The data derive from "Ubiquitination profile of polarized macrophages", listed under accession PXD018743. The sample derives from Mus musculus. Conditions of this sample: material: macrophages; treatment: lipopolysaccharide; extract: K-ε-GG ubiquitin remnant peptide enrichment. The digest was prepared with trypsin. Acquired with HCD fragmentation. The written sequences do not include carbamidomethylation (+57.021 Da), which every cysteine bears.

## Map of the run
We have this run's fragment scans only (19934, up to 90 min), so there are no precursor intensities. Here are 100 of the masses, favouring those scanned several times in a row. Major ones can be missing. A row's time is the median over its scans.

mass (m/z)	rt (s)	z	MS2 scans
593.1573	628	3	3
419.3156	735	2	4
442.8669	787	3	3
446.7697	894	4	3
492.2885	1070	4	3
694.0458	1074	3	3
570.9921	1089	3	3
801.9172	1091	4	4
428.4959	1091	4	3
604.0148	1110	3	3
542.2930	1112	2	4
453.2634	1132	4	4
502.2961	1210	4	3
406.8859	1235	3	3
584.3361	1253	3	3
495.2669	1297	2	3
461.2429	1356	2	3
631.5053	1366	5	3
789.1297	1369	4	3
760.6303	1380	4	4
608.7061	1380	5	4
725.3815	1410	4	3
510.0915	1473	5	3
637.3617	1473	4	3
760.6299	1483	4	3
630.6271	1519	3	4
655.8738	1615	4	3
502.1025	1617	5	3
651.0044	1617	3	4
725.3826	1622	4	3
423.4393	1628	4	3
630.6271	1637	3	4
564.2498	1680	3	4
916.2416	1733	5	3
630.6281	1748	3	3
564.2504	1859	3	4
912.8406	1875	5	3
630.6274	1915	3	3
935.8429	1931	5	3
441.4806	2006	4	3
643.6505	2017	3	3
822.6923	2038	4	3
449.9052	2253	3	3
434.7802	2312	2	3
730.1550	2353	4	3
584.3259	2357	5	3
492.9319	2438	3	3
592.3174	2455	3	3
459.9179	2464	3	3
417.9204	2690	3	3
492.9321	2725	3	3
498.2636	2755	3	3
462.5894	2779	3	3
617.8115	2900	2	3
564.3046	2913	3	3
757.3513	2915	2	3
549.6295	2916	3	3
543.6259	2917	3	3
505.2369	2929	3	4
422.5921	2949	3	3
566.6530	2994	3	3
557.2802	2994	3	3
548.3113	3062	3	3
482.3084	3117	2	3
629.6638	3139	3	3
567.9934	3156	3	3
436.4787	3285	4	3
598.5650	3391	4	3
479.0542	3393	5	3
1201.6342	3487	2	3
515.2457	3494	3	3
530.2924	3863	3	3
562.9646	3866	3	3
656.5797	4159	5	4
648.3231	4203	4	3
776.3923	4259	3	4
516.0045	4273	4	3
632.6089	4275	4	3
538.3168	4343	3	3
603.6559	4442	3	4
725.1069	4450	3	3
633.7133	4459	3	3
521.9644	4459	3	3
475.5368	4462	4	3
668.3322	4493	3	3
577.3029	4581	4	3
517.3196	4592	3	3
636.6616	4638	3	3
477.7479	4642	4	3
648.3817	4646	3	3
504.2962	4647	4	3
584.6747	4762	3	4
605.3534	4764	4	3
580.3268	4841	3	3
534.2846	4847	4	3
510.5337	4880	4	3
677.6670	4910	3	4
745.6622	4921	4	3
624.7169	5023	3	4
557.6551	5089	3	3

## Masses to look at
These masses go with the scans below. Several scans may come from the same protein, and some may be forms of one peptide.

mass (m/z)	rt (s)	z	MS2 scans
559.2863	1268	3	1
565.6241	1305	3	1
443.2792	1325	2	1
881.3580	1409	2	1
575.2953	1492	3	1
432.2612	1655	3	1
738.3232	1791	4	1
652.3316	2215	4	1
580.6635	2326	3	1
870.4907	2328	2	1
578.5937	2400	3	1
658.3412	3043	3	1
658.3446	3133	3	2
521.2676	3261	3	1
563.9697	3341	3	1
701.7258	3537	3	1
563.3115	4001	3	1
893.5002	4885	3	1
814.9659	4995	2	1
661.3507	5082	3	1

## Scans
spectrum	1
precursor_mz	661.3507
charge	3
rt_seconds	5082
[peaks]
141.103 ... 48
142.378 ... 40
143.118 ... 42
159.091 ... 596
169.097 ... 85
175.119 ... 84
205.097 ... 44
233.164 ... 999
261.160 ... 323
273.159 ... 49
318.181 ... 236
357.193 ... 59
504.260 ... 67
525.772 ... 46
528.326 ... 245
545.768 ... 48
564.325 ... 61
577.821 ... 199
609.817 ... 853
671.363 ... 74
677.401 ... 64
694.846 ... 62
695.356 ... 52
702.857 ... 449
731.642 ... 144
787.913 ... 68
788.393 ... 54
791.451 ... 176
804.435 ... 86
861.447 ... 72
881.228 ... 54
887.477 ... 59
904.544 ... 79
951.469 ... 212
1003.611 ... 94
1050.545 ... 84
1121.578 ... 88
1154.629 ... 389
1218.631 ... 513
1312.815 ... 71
Top hit: FLFGIWPAVM(ox)FEPQRK (prob. 99%)
Protein: Alkaline ceramidase 3 (Acer3, Q9D099)
Fragment assignments:
- 141.10: PA-CO internal
- 159.09: immonium W
- 169.10: PA internal
- 205.10: FG internal
- 233.16: a2
- 261.16: b2
- 318.18: LFG internal
- 357.19: GIW internal
- 504.26: FGIW internal
- 525.77: y8²⁺
- 528.33: y4
- 577.82: y10-CH4SO²⁺
- 609.82: y10²⁺
- 702.86: y11²⁺
- 787.91: y13²⁺
- 804.44: y6
- 861.45: y14²⁺
- 887.48: y7-CH4SO
- 951.47: y7
- 1050.55: y8
- 1121.58: y9
- 1154.63: y10-CH4SO
- 1218.63: y10

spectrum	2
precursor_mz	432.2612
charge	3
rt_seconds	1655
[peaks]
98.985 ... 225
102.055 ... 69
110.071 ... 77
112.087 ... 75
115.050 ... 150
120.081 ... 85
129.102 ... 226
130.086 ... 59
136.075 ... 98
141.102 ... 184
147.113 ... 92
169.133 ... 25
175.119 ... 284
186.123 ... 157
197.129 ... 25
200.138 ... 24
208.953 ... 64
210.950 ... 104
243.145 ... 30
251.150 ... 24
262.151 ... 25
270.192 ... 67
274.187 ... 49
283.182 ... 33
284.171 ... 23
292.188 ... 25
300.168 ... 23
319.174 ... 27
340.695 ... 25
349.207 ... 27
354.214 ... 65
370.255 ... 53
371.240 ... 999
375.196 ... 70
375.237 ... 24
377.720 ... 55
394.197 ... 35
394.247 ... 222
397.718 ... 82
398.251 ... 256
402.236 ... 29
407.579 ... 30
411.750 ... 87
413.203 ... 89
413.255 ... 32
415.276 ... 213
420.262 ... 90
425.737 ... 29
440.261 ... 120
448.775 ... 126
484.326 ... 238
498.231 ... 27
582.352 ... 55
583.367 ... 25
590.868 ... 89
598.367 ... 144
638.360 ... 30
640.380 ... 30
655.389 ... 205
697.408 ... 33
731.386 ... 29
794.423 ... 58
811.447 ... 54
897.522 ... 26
Top hit: RLQK(gg)GNLPVR (prob. 99%)
Protein: Dual specificity protein phosphatase 6 (Dusp6, Q9DBB1)
Fragment assignments:
- 112.09: immonium R-NH3
- 169.13: PV-CO internal
- 175.12: y1
- 186.12: y3²⁺
- 197.13: PV internal
- 270.19: b2
- 274.19: y2
- 300.17: K(gg)G internal
- 340.70: b5-NH3²⁺
- 349.21: b5²⁺
- 354.21: y3-NH3
- 370.26: a3
- 371.24: y3
- 397.72: b6-NH3²⁺
- 398.25: b3
- 484.33: y4
- 598.37: y5
- 638.36: y6-NH3
- 640.38: b4
- 655.39: y6
- 697.41: b5
- 794.42: b6-NH3
- 811.45: b6
- 897.52: y7

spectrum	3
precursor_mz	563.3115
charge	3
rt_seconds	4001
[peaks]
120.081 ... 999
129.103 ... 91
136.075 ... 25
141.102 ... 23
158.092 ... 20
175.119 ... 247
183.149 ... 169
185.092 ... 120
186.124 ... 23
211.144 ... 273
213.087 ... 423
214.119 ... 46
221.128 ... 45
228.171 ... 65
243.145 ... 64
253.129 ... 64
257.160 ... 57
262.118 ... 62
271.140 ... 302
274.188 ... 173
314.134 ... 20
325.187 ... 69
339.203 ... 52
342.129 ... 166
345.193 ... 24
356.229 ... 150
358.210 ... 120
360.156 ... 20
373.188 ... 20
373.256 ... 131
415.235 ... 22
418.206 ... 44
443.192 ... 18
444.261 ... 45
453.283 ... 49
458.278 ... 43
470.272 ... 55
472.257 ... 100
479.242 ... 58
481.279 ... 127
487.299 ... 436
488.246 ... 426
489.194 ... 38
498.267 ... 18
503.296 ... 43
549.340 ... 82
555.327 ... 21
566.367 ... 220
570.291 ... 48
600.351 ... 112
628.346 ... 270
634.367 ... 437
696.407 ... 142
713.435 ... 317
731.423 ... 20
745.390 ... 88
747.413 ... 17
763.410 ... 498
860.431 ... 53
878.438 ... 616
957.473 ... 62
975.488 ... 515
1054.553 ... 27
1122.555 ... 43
Top hit: LK(gg)PLFPDEFNVVR (prob. 99%)
Protein: Tumor necrosis factor alpha-induced protein 2 (Tnfaip2, Q61333)
Fragment assignments:
- 120.08: immonium F
- 158.09: y1-NH3
- 175.12: y1
- 183.15: PL-CO internal
- 185.09: PD-CO internal
- 186.12: NV-CO internal
- 211.14: PL internal
- 213.09: PD internal
- 214.12: NV internal
- 257.16: y2-NH3
- 262.12: FN internal
- 274.19: y2
- 339.20: b2-NH3
- 342.13: PDE internal
- 356.23: b2
- 358.21: PLF internal
- 360.16: FPD internal
- 373.26: y3
- 453.28: b3
- 470.27: y4-NH3
- 479.24: y8-H2O²⁺
- 487.30: y4
- 488.25: y8²⁺
- 549.34: b4-NH3
- 566.37: b4
- 570.29: PLFPD internal
- 600.35: K(gg)PLF internal
- 634.37: y5
- 696.41: b5-NH3
- 713.44: b5
- 763.41: y6
- 860.43: y7-H2O
- 878.44: y7
- 957.47: y8-H2O
- 975.49: y8
- 1054.55: b8
- 1122.56: y9

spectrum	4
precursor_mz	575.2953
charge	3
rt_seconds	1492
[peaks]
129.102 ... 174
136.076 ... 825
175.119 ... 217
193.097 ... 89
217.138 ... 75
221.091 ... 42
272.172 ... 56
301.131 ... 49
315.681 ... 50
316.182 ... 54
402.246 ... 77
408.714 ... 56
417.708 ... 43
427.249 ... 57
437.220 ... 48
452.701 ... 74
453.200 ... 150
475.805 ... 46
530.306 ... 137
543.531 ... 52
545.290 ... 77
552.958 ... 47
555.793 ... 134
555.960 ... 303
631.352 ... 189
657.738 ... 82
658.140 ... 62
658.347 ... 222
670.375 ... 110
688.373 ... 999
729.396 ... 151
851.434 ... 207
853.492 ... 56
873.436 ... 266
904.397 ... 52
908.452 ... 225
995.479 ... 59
Top hit: KK(gg)DTAASGYGTQNIR (prob. 95%); or K(gg)KDTAASGYGTQNIR (prob. 5%)
Too few site-determining ions to place the modification firmly.
Protein: Nitric oxide synthase-interacting protein (Nosip, Q9D6T0)
Fragment assignments, assuming the first:
- 136.08: immonium Y
- 175.12: y1
- 193.10: GY-CO internal
- 221.09: GY internal
- 316.18: y5²⁺
- 402.25: y3
- 408.71: b7²⁺
- 417.71: y7-NH3²⁺
- 437.22: b8²⁺
- 530.31: y4
- 631.35: y5
- 658.35: b5
- 670.38: y6-H2O
- 688.37: y6
- 729.40: b6
- 851.43: y7
- 873.44: b8
- 908.45: y8
- 995.48: y9

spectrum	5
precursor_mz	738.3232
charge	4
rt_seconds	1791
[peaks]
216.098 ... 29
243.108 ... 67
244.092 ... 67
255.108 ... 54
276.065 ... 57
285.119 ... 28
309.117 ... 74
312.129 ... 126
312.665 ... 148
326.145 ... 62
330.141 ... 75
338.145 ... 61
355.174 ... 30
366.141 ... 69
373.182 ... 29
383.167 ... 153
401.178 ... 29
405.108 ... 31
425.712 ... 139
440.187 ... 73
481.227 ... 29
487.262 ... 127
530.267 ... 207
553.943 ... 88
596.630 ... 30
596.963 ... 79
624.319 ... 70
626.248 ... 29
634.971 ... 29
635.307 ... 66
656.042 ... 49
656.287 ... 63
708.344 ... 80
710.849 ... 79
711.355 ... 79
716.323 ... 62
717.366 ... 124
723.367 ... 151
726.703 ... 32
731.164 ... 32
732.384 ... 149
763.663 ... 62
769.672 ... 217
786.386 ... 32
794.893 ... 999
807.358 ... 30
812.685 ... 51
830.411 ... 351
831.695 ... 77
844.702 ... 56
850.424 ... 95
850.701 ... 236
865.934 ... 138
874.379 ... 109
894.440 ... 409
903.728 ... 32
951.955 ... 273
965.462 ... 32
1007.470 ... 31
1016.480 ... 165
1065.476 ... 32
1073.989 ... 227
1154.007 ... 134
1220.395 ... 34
Top hit: GGAGSAGGECDEDGAAPAGRVEEPEHGASPR (prob. 99%)
Protein: Uncharacterized protein FAM241A (Fam241a, Q9CZL2)
Fragment assignments:
- 216.10: AGS internal
- 243.11: b4
- 244.09: GGE internal
- 276.07: CD internal
- 312.13: b5-H2O
- 312.67: y6²⁺
- 330.14: b5
- 373.18: a6
- 383.17: b6-H2O
- 401.18: b6
- 405.11: ECD internal
- 425.71: y8²⁺
- 440.19: b7-H2O
- 481.23: y9-H2O²⁺
- 487.26: y5
- 530.27: y15³⁺
- 553.94: y16³⁺
- 596.63: y18³⁺
- 624.32: y6
- 626.25: b9-H2O
- 634.97: y19³⁺
- 710.85: y13²⁺
- 711.36: y13²⁺ iso1
- 716.32: y21³⁺
- 769.67: y22³⁺
- 786.39: y15-NH3²⁺
- 794.89: y15²⁺
- 812.69: y23³⁺
- 830.41: y16²⁺
- 831.70: y24³⁺
- 850.70: y25³⁺
- 865.93: y17²⁺
- 874.38: y26³⁺
- 894.44: y18²⁺
- 951.96: y19²⁺
- 1007.47: y20-H2O²⁺
- 1016.48: y20²⁺
- 1065.48: y21-NH3²⁺
- 1073.99: y21²⁺
- 1154.01: y22²⁺

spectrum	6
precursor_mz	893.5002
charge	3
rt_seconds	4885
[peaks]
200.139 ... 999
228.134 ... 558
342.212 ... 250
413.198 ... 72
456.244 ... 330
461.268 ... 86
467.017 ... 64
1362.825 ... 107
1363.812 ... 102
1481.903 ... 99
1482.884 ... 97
Top hit: NILDINTGVQEPPRPLFSLIK(gg)VT (prob. 60%)
Protein: Tumor necrosis factor alpha-induced protein 2 (Tnfaip2, Q61333), if the peptide is right
Fragment assignments:
- 200.14: a2
- 228.13: b2
- 342.21: K(gg)V internal
- 456.24: b4
- 461.27: y3
- 1481.90: y12

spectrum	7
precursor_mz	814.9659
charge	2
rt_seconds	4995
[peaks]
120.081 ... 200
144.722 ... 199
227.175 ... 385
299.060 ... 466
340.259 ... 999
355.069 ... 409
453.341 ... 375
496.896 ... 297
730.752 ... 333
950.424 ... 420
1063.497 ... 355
Top hit: LLLLLLGCAVQCQK (prob. 90%)
Protein: Girdin (Ccdc88a, Q5SNZ0)
Fragment assignments:
- 227.18: b2
- 340.26: b3
- 453.34: b4
- 950.42: y8
- 1063.50: y9

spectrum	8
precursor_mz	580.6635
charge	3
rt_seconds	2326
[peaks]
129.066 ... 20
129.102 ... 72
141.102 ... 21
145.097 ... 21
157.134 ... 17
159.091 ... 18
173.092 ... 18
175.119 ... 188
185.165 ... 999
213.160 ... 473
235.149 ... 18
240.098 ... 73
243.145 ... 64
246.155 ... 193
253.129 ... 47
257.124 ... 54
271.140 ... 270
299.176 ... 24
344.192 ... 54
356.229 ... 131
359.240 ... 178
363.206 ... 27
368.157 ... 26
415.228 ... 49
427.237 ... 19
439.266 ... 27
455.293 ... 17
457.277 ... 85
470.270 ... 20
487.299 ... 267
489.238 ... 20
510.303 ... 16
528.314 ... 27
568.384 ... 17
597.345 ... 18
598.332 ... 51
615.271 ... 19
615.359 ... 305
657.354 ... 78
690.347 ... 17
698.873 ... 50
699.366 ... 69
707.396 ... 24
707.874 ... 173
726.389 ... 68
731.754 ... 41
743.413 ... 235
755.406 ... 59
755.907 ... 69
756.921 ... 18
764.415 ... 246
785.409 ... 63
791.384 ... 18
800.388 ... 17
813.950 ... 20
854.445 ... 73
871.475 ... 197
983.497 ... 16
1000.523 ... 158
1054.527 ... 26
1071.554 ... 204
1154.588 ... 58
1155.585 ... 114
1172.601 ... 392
Top hit: LVLK(gg)TAEQQQQLAR (prob. 99%)
Protein: Tumor necrosis factor alpha-induced protein 2 (Tnfaip2, Q61333)
Fragment assignments:
- 145.10: TA-CO internal
- 173.09: TA internal
- 175.12: y1
- 185.17: a2
- 213.16: b2
- 246.16: y2
- 257.12: QQ internal
- 344.19: K(gg)T internal
- 356.23: LK(gg) internal
- 359.24: y3
- 415.23: K(gg)TA internal
- 439.27: LK(gg)T-H2O internal
- 457.28: LK(gg)T internal
- 470.27: y4-NH3
- 487.30: y4
- 528.31: LK(gg)TA internal
- 568.38: b4
- 598.33: y5-NH3
- 615.36: y5
- 698.87: y11-H2O²⁺
- 699.37: y11-NH3²⁺
- 707.87: y11²⁺
- 726.39: y6-NH3
- 743.41: y6
- 755.41: y12-H2O²⁺
- 755.91: y12-NH3²⁺
- 764.42: y12²⁺
- 813.95: y13²⁺
- 854.45: y7-NH3
- 871.48: y7
- 983.50: y8-NH3
- 1000.52: y8
- 1054.53: y9-NH3
- 1071.55: y9
- 1154.59: y10-H2O
- 1155.59: y10-NH3
- 1172.60: y10

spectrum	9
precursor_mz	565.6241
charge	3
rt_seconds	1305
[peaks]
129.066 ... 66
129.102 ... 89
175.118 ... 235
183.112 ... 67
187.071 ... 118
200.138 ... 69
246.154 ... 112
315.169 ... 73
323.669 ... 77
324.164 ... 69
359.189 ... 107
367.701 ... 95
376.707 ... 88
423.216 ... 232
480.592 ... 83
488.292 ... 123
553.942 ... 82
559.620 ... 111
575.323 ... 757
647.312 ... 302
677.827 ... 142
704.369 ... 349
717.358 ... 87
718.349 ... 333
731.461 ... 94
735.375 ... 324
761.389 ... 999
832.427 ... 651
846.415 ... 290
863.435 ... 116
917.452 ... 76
Top hit: QVLHGEAQAGESK(gg)AR (prob. 99%)
Protein: Adenylyltransferase and sulfurtransferase MOCS3 (Mocs3, A2BDX3)
Fragment assignments:
- 129.07: AG internal
- 175.12: y1
- 187.07: GE internal
- 200.14: a2
- 246.15: y2
- 323.67: b6-H2O²⁺
- 324.16: b6-NH3²⁺
- 359.19: b7-H2O²⁺
- 423.22: b8-H2O²⁺
- 488.29: y3
- 559.62: precursor-H2O³⁺
- 575.32: y4
- 647.31: b6-NH3
- 677.83: y12²⁺
- 704.37: y5
- 717.36: b7-H2O
- 718.35: b7-NH3
- 735.38: b7
- 761.39: y6
- 832.43: y7
- 846.42: b8-NH3
- 863.44: b8
- 917.45: b9-NH3

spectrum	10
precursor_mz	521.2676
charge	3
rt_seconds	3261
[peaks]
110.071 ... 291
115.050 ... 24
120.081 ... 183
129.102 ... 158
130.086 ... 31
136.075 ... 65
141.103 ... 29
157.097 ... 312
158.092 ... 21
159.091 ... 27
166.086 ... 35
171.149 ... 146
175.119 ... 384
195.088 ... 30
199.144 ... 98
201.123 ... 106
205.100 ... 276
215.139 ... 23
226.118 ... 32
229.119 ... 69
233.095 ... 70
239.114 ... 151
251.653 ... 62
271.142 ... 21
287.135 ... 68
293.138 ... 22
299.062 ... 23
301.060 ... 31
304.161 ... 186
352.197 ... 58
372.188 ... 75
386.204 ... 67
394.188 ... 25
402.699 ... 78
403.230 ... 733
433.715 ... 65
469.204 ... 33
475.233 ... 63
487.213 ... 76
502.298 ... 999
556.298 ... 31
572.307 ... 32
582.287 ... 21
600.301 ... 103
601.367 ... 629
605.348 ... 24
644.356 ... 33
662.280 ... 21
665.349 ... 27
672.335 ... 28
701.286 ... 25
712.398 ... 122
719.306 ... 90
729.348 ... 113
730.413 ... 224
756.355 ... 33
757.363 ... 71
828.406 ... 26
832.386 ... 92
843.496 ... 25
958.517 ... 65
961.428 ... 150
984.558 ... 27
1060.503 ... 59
Top hit: TMK(gg)EDLEVVVER (prob. 99%)
Protein: Tumor necrosis factor alpha-induced protein 2 (Tnfaip2, Q61333)
Fragment assignments:
- 158.09: y1-NH3
- 171.15: VV-CO internal
- 175.12: y1
- 199.14: VV internal
- 201.12: DL-CO internal
- 205.10: a2
- 229.12: DL internal
- 233.10: b2
- 251.65: y4²⁺
- 287.14: y2-NH3
- 304.16: y2
- 372.19: K(gg)E internal
- 386.20: y3-NH3
- 403.23: y3
- 469.20: K(gg)ED-H2O internal
- 475.23: b3
- 487.21: K(gg)ED internal
- 502.30: y4
- 600.30: K(gg)EDL internal
- 601.37: y5
- 665.35: y10²⁺
- 701.29: b5-H2O
- 712.40: y6-H2O
- 719.31: b5
- 730.41: y6
- 832.39: b6
- 843.50: y7
- 958.52: y8
- 961.43: b7
- 1060.50: b8

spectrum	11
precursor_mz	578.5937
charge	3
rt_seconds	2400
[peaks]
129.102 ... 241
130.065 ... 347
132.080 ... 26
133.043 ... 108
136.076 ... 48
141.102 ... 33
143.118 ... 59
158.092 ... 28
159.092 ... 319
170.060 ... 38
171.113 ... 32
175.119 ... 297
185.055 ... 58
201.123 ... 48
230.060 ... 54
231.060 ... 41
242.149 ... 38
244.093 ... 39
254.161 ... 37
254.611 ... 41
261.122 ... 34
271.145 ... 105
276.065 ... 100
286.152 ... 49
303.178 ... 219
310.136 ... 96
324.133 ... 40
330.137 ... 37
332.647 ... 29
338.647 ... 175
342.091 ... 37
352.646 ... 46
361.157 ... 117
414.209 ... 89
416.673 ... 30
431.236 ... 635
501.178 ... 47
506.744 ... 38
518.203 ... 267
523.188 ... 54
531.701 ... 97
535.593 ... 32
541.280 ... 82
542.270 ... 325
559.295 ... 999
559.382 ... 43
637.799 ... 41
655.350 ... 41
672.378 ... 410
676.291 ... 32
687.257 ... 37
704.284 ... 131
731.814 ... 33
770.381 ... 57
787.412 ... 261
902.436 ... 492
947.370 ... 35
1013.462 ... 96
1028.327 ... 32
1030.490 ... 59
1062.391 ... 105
Top hit: CDK(gg)WQDDLQQQR (prob. 99%)
Protein: Tripartite motif-containing 30C (Trim30c, D3YVI9)
Fragment assignments:
- 133.04: a1
- 158.09: y1-NH3
- 159.09: immonium W
- 175.12: y1
- 231.06: DD internal
- 242.15: LQ internal
- 244.09: QD internal
- 276.07: b2
- 286.15: y2-NH3
- 303.18: y2
- 352.65: b4²⁺
- 414.21: y3-NH3
- 416.67: b5²⁺
- 431.24: y3
- 501.18: b3-NH3
- 506.74: y8-H2O²⁺
- 518.20: b3
- 523.19: b7-NH3²⁺
- 531.70: b7²⁺
- 542.27: y4-NH3
- 559.30: y4
- 655.35: y5-NH3
- 672.38: y5
- 676.29: a4
- 687.26: b4-NH3
- 704.28: b4
- 770.38: y6-NH3
- 787.41: y6
- 902.44: y7
- 947.37: b6
- 1013.46: y8-NH3
- 1030.49: y8
- 1062.39: b7

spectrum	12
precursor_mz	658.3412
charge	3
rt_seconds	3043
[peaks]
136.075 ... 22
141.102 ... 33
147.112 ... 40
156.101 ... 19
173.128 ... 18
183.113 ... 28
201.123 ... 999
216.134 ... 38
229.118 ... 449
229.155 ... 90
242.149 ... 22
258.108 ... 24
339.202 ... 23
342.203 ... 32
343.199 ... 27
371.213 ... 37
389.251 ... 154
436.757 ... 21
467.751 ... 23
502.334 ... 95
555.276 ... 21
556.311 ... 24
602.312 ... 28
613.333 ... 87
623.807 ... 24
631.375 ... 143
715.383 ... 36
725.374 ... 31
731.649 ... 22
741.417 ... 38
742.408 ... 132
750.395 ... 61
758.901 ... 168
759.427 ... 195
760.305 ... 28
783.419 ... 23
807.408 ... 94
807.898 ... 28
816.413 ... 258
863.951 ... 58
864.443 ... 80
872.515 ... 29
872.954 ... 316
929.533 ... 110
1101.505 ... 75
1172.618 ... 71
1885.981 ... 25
Top hit: DLLDSKENEGLQELK(gg)K (prob. 98%)
Protein: Tripartite motif-containing 30C (Trim30c, D3YVI9)
Fragment assignments:
- 147.11: y1
- 201.12: a2
- 216.13: SK internal
- 229.12: b2
- 242.15: LQ internal
- 258.11: QE internal
- 342.20: b3
- 371.21: y5-H2O²⁺
- 389.25: y2
- 436.76: y6²⁺
- 502.33: y3
- 613.33: QELK(gg) internal
- 631.38: y4
- 715.38: y11²⁺
- 741.42: y5-H2O
- 742.41: y5-NH3
- 750.40: y12-NH3²⁺
- 758.90: y12²⁺
- 759.43: y5
- 807.41: y13-H2O²⁺
- 807.90: y13-NH3²⁺
- 816.41: y13²⁺
- 863.95: y14-H2O²⁺
- 864.44: y14-NH3²⁺
- 872.52: y6
- 872.95: y14²⁺
- 929.53: y7
- 1101.51: b10
- 1172.62: y9

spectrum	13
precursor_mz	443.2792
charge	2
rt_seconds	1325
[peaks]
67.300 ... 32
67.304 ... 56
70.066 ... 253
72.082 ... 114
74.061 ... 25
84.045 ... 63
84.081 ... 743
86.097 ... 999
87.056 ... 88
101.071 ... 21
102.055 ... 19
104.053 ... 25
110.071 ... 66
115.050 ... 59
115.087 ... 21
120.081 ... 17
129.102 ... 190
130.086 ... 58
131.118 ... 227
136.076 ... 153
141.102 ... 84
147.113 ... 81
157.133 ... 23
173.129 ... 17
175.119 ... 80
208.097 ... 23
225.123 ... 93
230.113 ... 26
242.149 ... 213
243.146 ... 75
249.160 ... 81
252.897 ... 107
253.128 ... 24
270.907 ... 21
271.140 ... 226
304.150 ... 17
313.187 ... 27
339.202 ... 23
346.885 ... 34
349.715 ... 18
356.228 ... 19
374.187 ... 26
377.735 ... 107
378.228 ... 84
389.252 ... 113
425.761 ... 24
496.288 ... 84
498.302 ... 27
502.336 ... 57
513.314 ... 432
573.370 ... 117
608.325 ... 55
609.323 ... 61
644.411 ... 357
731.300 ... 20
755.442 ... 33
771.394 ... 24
Top hit: LQAALK(gg)K (prob. 80%)
Protein: Tripartite motif-containing 30C (Trim30c, D3YVI9), if the peptide is right
Fragment assignments:
- 84.05: immonium Q-NH3
- 84.08: immonium K-NH3
- 86.10: immonium L/I
- 101.07: immonium Q
- 129.10: y1-H2O
- 130.09: y1-NH3
- 147.11: y1
- 225.12: b2-NH3
- 242.15: b2
- 271.14: QAA internal
- 313.19: b3
- 378.23: y6-NH3²⁺
- 389.25: y2
- 498.30: AALK(gg) internal
- 502.34: y3
- 573.37: y4
- 644.41: y5
- 755.44: y6-NH3

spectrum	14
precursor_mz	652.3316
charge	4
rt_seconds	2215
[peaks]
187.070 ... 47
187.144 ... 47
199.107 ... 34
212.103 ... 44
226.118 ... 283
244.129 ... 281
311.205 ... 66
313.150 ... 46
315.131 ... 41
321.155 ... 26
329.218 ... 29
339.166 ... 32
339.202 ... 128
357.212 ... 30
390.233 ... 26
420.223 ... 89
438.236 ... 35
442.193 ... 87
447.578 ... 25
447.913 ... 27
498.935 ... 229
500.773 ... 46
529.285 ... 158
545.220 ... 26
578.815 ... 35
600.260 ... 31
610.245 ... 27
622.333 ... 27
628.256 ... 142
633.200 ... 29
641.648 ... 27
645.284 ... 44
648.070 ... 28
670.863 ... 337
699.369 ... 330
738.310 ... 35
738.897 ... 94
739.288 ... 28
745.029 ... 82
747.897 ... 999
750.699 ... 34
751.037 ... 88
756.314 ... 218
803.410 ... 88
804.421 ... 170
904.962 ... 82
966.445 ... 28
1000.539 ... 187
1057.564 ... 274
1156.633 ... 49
Top hit: AATLPNTEGEQPGPSVGPVGK(gg)DKDK (prob. 85%); or AATLPNTEGEQPGPSVGPVGKDK(gg)DK (prob. 15%)
Too few site-determining ions to place the modification firmly.
Protein: Nitric oxide synthase-interacting protein (Nosip, Q9D6T0)
Fragment assignments, assuming the first:
- 187.07: EG internal
- 212.10: PN internal
- 226.12: b3-H2O
- 244.13: b3
- 313.15: PNT internal
- 315.13: GEQ internal
- 329.22: a4
- 339.17: PGPS internal
- 339.20: b4-H2O
- 357.21: b4
- 390.23: y3
- 438.24: PGPSV internal
- 442.19: PNTE internal
- 447.58: y12³⁺
- 447.91: y12³⁺ iso1
- 498.94: y14³⁺
- 500.77: y8²⁺
- 529.29: y9²⁺
- 578.82: y10²⁺
- 622.33: y11²⁺
- 628.26: PNTEGE internal
- 648.07: precursor-NH3⁴⁺
- 670.86: y12²⁺
- 699.37: y13²⁺
- 738.90: y14-H2O²⁺
- 747.90: y14²⁺
- 750.70: y21³⁺
- 751.04: y21³⁺ iso1
- 803.41: y15-NH3²⁺
- 804.42: y6
- 904.96: y17²⁺
- 966.45: b10-H2O
- 1000.54: y8
- 1057.56: y9
- 1156.63: y10

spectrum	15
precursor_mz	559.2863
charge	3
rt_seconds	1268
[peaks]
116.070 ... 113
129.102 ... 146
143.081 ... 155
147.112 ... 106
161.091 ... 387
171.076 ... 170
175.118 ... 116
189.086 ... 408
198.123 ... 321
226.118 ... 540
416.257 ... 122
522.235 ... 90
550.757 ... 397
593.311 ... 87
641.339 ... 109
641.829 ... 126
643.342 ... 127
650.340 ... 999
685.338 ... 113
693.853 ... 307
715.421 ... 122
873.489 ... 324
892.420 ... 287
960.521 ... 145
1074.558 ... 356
Top hit: TSTSPQNSGTGK(gg)QLR (prob. 90%)
Protein: Germinal-center associated nuclear protein (Mcm3ap, Q9WUU9)
Fragment assignments:
- 161.09: a2
- 171.08: b2-H2O
- 175.12: y1
- 189.09: b2
- 198.12: PQ-CO internal
- 226.12: PQ internal
- 416.26: y3
- 641.34: y11-H2O²⁺
- 641.83: y11-NH3²⁺
- 650.34: y11²⁺
- 685.34: y12-NH3²⁺
- 693.85: y12²⁺
- 715.42: y5
- 873.49: y7
- 960.52: y8
- 1074.56: y9

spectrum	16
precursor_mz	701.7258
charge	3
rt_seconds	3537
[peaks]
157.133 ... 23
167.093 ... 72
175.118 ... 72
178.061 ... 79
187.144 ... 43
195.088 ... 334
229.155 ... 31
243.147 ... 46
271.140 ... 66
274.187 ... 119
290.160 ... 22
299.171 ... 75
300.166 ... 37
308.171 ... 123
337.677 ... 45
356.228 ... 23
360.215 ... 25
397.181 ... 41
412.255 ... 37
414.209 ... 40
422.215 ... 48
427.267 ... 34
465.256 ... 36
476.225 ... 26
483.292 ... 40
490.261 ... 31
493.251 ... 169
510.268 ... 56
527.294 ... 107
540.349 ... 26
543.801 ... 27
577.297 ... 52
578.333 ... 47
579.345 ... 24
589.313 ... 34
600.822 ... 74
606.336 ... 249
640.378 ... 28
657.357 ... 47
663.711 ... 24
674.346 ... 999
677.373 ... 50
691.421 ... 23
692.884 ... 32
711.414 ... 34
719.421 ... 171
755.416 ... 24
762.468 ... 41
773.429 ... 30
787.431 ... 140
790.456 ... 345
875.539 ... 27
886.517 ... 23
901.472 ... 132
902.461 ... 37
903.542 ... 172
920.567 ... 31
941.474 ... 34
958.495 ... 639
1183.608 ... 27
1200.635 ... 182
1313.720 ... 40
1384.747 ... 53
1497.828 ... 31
Top hit: GHLNAILAIK(gg)GNLPSSEVR (prob. 99%)
Protein: Tumor necrosis factor alpha-induced protein 2 (Tnfaip2, Q61333)
Fragment assignments:
- 167.09: a2
- 175.12: y1
- 195.09: b2
- 274.19: y2
- 290.16: b3-H2O
- 299.17: LNA internal
- 300.17: K(gg)G internal
- 308.17: b3
- 337.68: y6²⁺
- 356.23: IK(gg) internal
- 360.22: b7²⁺
- 412.26: LNAI internal
- 414.21: K(gg)GN internal
- 422.22: b4
- 427.27: AIK(gg) internal
- 465.26: a5
- 476.23: b5-NH3
- 490.26: y4
- 493.25: b5
- 527.29: IK(gg)GN internal
- 540.35: LAIK(gg) internal
- 577.30: y5
- 589.31: b6-NH3
- 600.82: y10²⁺
- 606.34: b6
- 657.36: y11²⁺
- 674.35: y6
- 691.42: a7
- 692.88: y12²⁺
- 719.42: b7
- 773.43: b8-NH3
- 787.43: y7
- 790.46: b8
- 886.52: b9-NH3
- 901.47: y8
- 903.54: b9
- 941.47: y9-NH3
- 958.50: y9
- 1183.61: y10-NH3
- 1200.64: y10
- 1313.72: y11
- 1384.75: y12
- 1497.83: y13

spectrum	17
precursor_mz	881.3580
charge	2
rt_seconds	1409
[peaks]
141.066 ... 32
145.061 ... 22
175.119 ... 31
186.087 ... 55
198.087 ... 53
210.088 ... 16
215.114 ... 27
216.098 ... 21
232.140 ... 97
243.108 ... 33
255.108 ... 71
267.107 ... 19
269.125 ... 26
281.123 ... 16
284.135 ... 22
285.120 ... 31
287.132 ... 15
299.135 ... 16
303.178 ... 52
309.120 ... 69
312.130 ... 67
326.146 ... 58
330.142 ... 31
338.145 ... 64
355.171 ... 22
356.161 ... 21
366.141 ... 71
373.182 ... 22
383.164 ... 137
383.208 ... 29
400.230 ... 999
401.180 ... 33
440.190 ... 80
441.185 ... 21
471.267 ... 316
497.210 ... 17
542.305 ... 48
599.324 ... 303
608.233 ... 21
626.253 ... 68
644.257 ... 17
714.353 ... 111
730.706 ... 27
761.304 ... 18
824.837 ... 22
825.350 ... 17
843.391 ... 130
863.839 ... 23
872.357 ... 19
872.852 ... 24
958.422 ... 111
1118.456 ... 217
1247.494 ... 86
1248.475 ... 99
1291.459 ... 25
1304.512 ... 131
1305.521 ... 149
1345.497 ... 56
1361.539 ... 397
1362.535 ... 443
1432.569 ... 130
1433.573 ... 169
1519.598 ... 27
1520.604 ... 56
Against scan 5, this peptide measures about 1188.56 Da lighter. The peaks in common include scan 5's b4, b5 and b6.
Top hit: GGAGSAGGECDEDGAAPAGR (prob. 99%)
Protein: Uncharacterized protein FAM241A (Fam241a, Q9CZL2)
Fragment assignments:
- 145.06: GS internal
- 175.12: y1
- 186.09: b3
- 198.09: AGS-H2O internal
- 215.11: y2-NH3
- 216.10: AGS internal
- 232.14: y2
- 243.11: b4
- 303.18: y3
- 312.13: b5-H2O
- 330.14: b5
- 373.18: a6
- 383.16: b6-H2O
- 383.21: y4-NH3
- 400.23: y4
- 401.18: b6
- 440.19: b7-H2O
- 471.27: y5
- 497.21: b8-H2O
- 542.31: y6
- 599.32: y7
- 626.25: b9-H2O
- 644.26: b9
- 714.35: y8
- 843.39: y9
- 872.36: precursor-H2O²⁺
- 872.85: precursor-NH3²⁺
- 958.42: y10
- 1118.46: y11
- 1247.49: y12
- 1291.46: b15
- 1304.51: y13
- 1305.52: y13 iso1
- 1361.54: y14
- 1362.54: y14 iso1
- 1432.57: y15
- 1433.57: y15 iso1
- 1519.60: y16

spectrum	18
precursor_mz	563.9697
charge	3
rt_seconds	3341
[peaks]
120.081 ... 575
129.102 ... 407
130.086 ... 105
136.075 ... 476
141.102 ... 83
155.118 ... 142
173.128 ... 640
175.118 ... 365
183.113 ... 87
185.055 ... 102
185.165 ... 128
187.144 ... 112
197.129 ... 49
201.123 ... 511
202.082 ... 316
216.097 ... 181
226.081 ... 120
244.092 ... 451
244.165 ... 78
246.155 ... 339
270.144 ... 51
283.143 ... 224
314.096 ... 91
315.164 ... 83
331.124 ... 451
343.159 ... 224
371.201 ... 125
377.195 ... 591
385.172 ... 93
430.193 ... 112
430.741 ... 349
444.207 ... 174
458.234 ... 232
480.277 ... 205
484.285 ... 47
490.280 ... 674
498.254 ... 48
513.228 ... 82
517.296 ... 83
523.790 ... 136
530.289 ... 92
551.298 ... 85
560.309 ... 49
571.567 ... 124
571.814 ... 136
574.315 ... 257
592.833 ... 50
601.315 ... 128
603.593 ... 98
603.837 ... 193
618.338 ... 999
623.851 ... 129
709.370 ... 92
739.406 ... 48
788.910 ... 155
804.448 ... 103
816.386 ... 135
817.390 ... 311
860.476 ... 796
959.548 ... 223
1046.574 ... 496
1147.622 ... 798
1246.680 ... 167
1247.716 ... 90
Top hit: LSNEVTSVK(gg)QLMAR (prob. 99%)
Protein: Tumor necrosis factor alpha-induced protein 2 (Tnfaip2, Q61333)
Fragment assignments:
- 173.13: a2
- 175.12: y1
- 183.11: b2-H2O
- 201.12: b2
- 202.08: SN internal
- 216.10: NE-CO internal
- 226.08: NE-H2O internal
- 244.09: NE internal
- 246.16: y2
- 315.16: b3
- 331.12: SNE internal
- 343.16: NEV internal
- 371.20: K(gg)Q internal
- 377.20: y3
- 430.19: SNEV internal
- 430.74: y6²⁺
- 444.21: b4
- 480.28: y7²⁺
- 484.29: K(gg)QL internal
- 490.28: y4
- 523.79: y8²⁺
- 530.29: TSVK(gg) internal
- 574.32: y9²⁺
- 601.32: y5-NH3
- 618.34: y5
- 623.85: y10²⁺
- 788.91: y13²⁺
- 860.48: y6
- 959.55: y7
- 1046.57: y8
- 1147.62: y9
- 1246.68: y10

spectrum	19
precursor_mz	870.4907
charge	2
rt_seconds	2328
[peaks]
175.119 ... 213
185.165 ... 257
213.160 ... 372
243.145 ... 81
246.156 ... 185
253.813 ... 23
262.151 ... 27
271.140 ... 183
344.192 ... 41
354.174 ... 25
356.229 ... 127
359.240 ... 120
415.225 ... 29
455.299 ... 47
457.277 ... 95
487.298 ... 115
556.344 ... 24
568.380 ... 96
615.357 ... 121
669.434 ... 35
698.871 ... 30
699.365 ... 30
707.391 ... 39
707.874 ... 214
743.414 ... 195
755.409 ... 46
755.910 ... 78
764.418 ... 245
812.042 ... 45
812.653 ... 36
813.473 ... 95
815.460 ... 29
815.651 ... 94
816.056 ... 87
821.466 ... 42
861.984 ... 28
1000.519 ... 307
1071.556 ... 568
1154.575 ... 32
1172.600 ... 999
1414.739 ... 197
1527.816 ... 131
The same neutral mass as scan 8, at another charge and at about the same time. Shared peaks include that scan's y4, y5, y6, y8, y9, y10, y11²⁺ and y12²⁺.
Top hit: LVLK(gg)TAEQQQQLAR (prob. 99%)
Protein: Tumor necrosis factor alpha-induced protein 2 (Tnfaip2, Q61333)
Fragment assignments:
- 175.12: y1
- 185.17: a2
- 213.16: b2
- 246.16: y2
- 344.19: K(gg)T internal
- 356.23: LK(gg) internal
- 359.24: y3
- 455.30: VLK(gg) internal
- 457.28: LK(gg)T internal
- 487.30: y4
- 556.34: VLK(gg)T internal
- 568.38: b4
- 615.36: y5
- 669.43: b5
- 698.87: y11-H2O²⁺
- 699.37: y11-NH3²⁺
- 707.87: y11²⁺
- 743.41: y6
- 755.41: y12-H2O²⁺
- 755.91: y12-NH3²⁺
- 764.42: y12²⁺
- 861.98: precursor-NH3²⁺
- 1000.52: y8
- 1071.56: y9
- 1172.60: y10
- 1414.74: y11
- 1527.82: y12

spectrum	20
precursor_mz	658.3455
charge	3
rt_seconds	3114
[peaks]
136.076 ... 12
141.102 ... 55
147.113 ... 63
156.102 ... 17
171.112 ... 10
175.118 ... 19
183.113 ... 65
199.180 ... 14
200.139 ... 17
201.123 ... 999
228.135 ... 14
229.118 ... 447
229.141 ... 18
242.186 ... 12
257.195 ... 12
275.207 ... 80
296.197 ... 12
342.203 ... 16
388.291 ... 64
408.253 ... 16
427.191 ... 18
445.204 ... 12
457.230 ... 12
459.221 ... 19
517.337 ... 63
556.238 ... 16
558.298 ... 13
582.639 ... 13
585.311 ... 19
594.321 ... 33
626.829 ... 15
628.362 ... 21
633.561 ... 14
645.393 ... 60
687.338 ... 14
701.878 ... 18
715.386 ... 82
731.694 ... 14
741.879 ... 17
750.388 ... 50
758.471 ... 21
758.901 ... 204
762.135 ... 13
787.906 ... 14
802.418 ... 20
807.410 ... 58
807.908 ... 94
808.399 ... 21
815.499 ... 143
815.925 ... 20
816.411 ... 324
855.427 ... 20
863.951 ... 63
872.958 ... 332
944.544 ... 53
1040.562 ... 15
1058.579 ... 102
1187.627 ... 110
The same precursor as scan 12. A modification may sit on another residue here, which would move the fragments between the two sites. Recurring here: that scan's b2, b3, y1, y11²⁺, y12²⁺, y13²⁺ and y14²⁺.
Top hit: DLLDSK(gg)ENEGLQELKK (prob. 99%)
Protein: Tripartite motif-containing 30C (Trim30c, D3YVI9)
Fragment assignments:
- 147.11: y1
- 171.11: GL internal
- 201.12: a2
- 229.12: b2
- 242.19: LK internal
- 257.20: y2-H2O
- 275.21: y2
- 342.20: b3
- 388.29: y3
- 408.25: y7²⁺
- 427.19: DSK(gg)-H2O internal
- 445.20: DSK(gg) internal
- 457.23: b4
- 459.22: SK(gg)E internal
- 517.34: y4
- 585.31: y10-H2O²⁺
- 594.32: y10²⁺
- 628.36: y5-NH3
- 645.39: y5
- 715.39: y11²⁺
- 750.39: y12-NH3²⁺
- 758.47: y6
- 758.90: y12²⁺
- 807.41: y13-H2O²⁺
- 807.91: y13-NH3²⁺
- 815.50: y7
- 816.41: y13²⁺
- 863.95: y14-H2O²⁺
- 872.96: y14²⁺
- 944.54: y8
- 1058.58: y9
- 1187.63: y10

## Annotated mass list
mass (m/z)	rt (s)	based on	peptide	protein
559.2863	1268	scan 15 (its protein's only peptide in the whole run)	TSTSPQNSGTGK(gg)QLR	Mcm3ap (rests on one peptide)
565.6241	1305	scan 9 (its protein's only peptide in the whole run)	QVLHGEAQAGESK(gg)AR	Mocs3 (rests on one peptide)
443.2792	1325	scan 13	LQAALK(gg)K (uncertain)	Trim30c, if the peptide is right
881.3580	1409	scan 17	GGAGSAGGECDEDGAAPAGR	Fam241a
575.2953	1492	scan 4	KK(gg)DTAASGYGTQNIR (site uncertain)	Nosip
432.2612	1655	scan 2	RLQK(gg)GNLPVR	Dusp6
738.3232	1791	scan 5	GGAGSAGGECDEDGAAPAGRVEEPEHGASPR	Fam241a
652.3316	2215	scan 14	AATLPNTEGEQPGPSVGPVGK(gg)DKDK (site uncertain)	Nosip
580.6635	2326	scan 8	LVLK(gg)TAEQQQQLAR	Tnfaip2
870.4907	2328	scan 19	LVLK(gg)TAEQQQQLAR	Tnfaip2
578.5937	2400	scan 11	CDK(gg)WQDDLQQQR	Trim30c
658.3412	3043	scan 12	DLLDSKENEGLQELK(gg)K	Trim30c
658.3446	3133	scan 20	DLLDSK(gg)ENEGLQELKK	Trim30c
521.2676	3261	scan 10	TMK(gg)EDLEVVVER	Tnfaip2
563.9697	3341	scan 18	LSNEVTSVK(gg)QLMAR	Tnfaip2
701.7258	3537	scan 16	GHLNAILAIK(gg)GNLPSSEVR	Tnfaip2
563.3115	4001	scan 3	LK(gg)PLFPDEFNVVR	Tnfaip2
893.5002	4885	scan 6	NILDINTGVQEPPRPLFSLIK(gg)VT (uncertain)	Tnfaip2, if the peptide is right
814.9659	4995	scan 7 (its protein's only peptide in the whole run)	LLLLLLGCAVQCQK	Ccdc88a (rests on one peptide)
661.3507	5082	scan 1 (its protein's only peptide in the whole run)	FLFGIWPAVM(ox)FEPQRK	Acer3 (rests on one peptide)

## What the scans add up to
- Scans 3, 8, 10, 16, 18 and 19: 5 peptides of Tumor necrosis factor alpha-induced protein 2 (Tnfaip2, Q61333). These scans cover residues 260-284, 358-371, 575-588 and 647-665 of its 691 residues. Scan 6 may belong here too.
- Scans 4 and 14: 2 peptides of Nitric oxide synthase-interacting protein (Nosip, Q9D6T0). These scans cover residues 20-34 and 133-157 of its 301 residues.
- Scans 5 and 17: 2 peptides of Uncharacterized protein FAM241A (Fam241a, Q9CZL2). These scans cover residues 10-40 of its 131 residues.
- Scans 11, 12 and 20: 2 peptides of Tripartite motif-containing 30C (Trim30c, D3YVI9). These scans cover residues 158-169 and 192-207 of its 513 residues. Scan 13 may belong here too.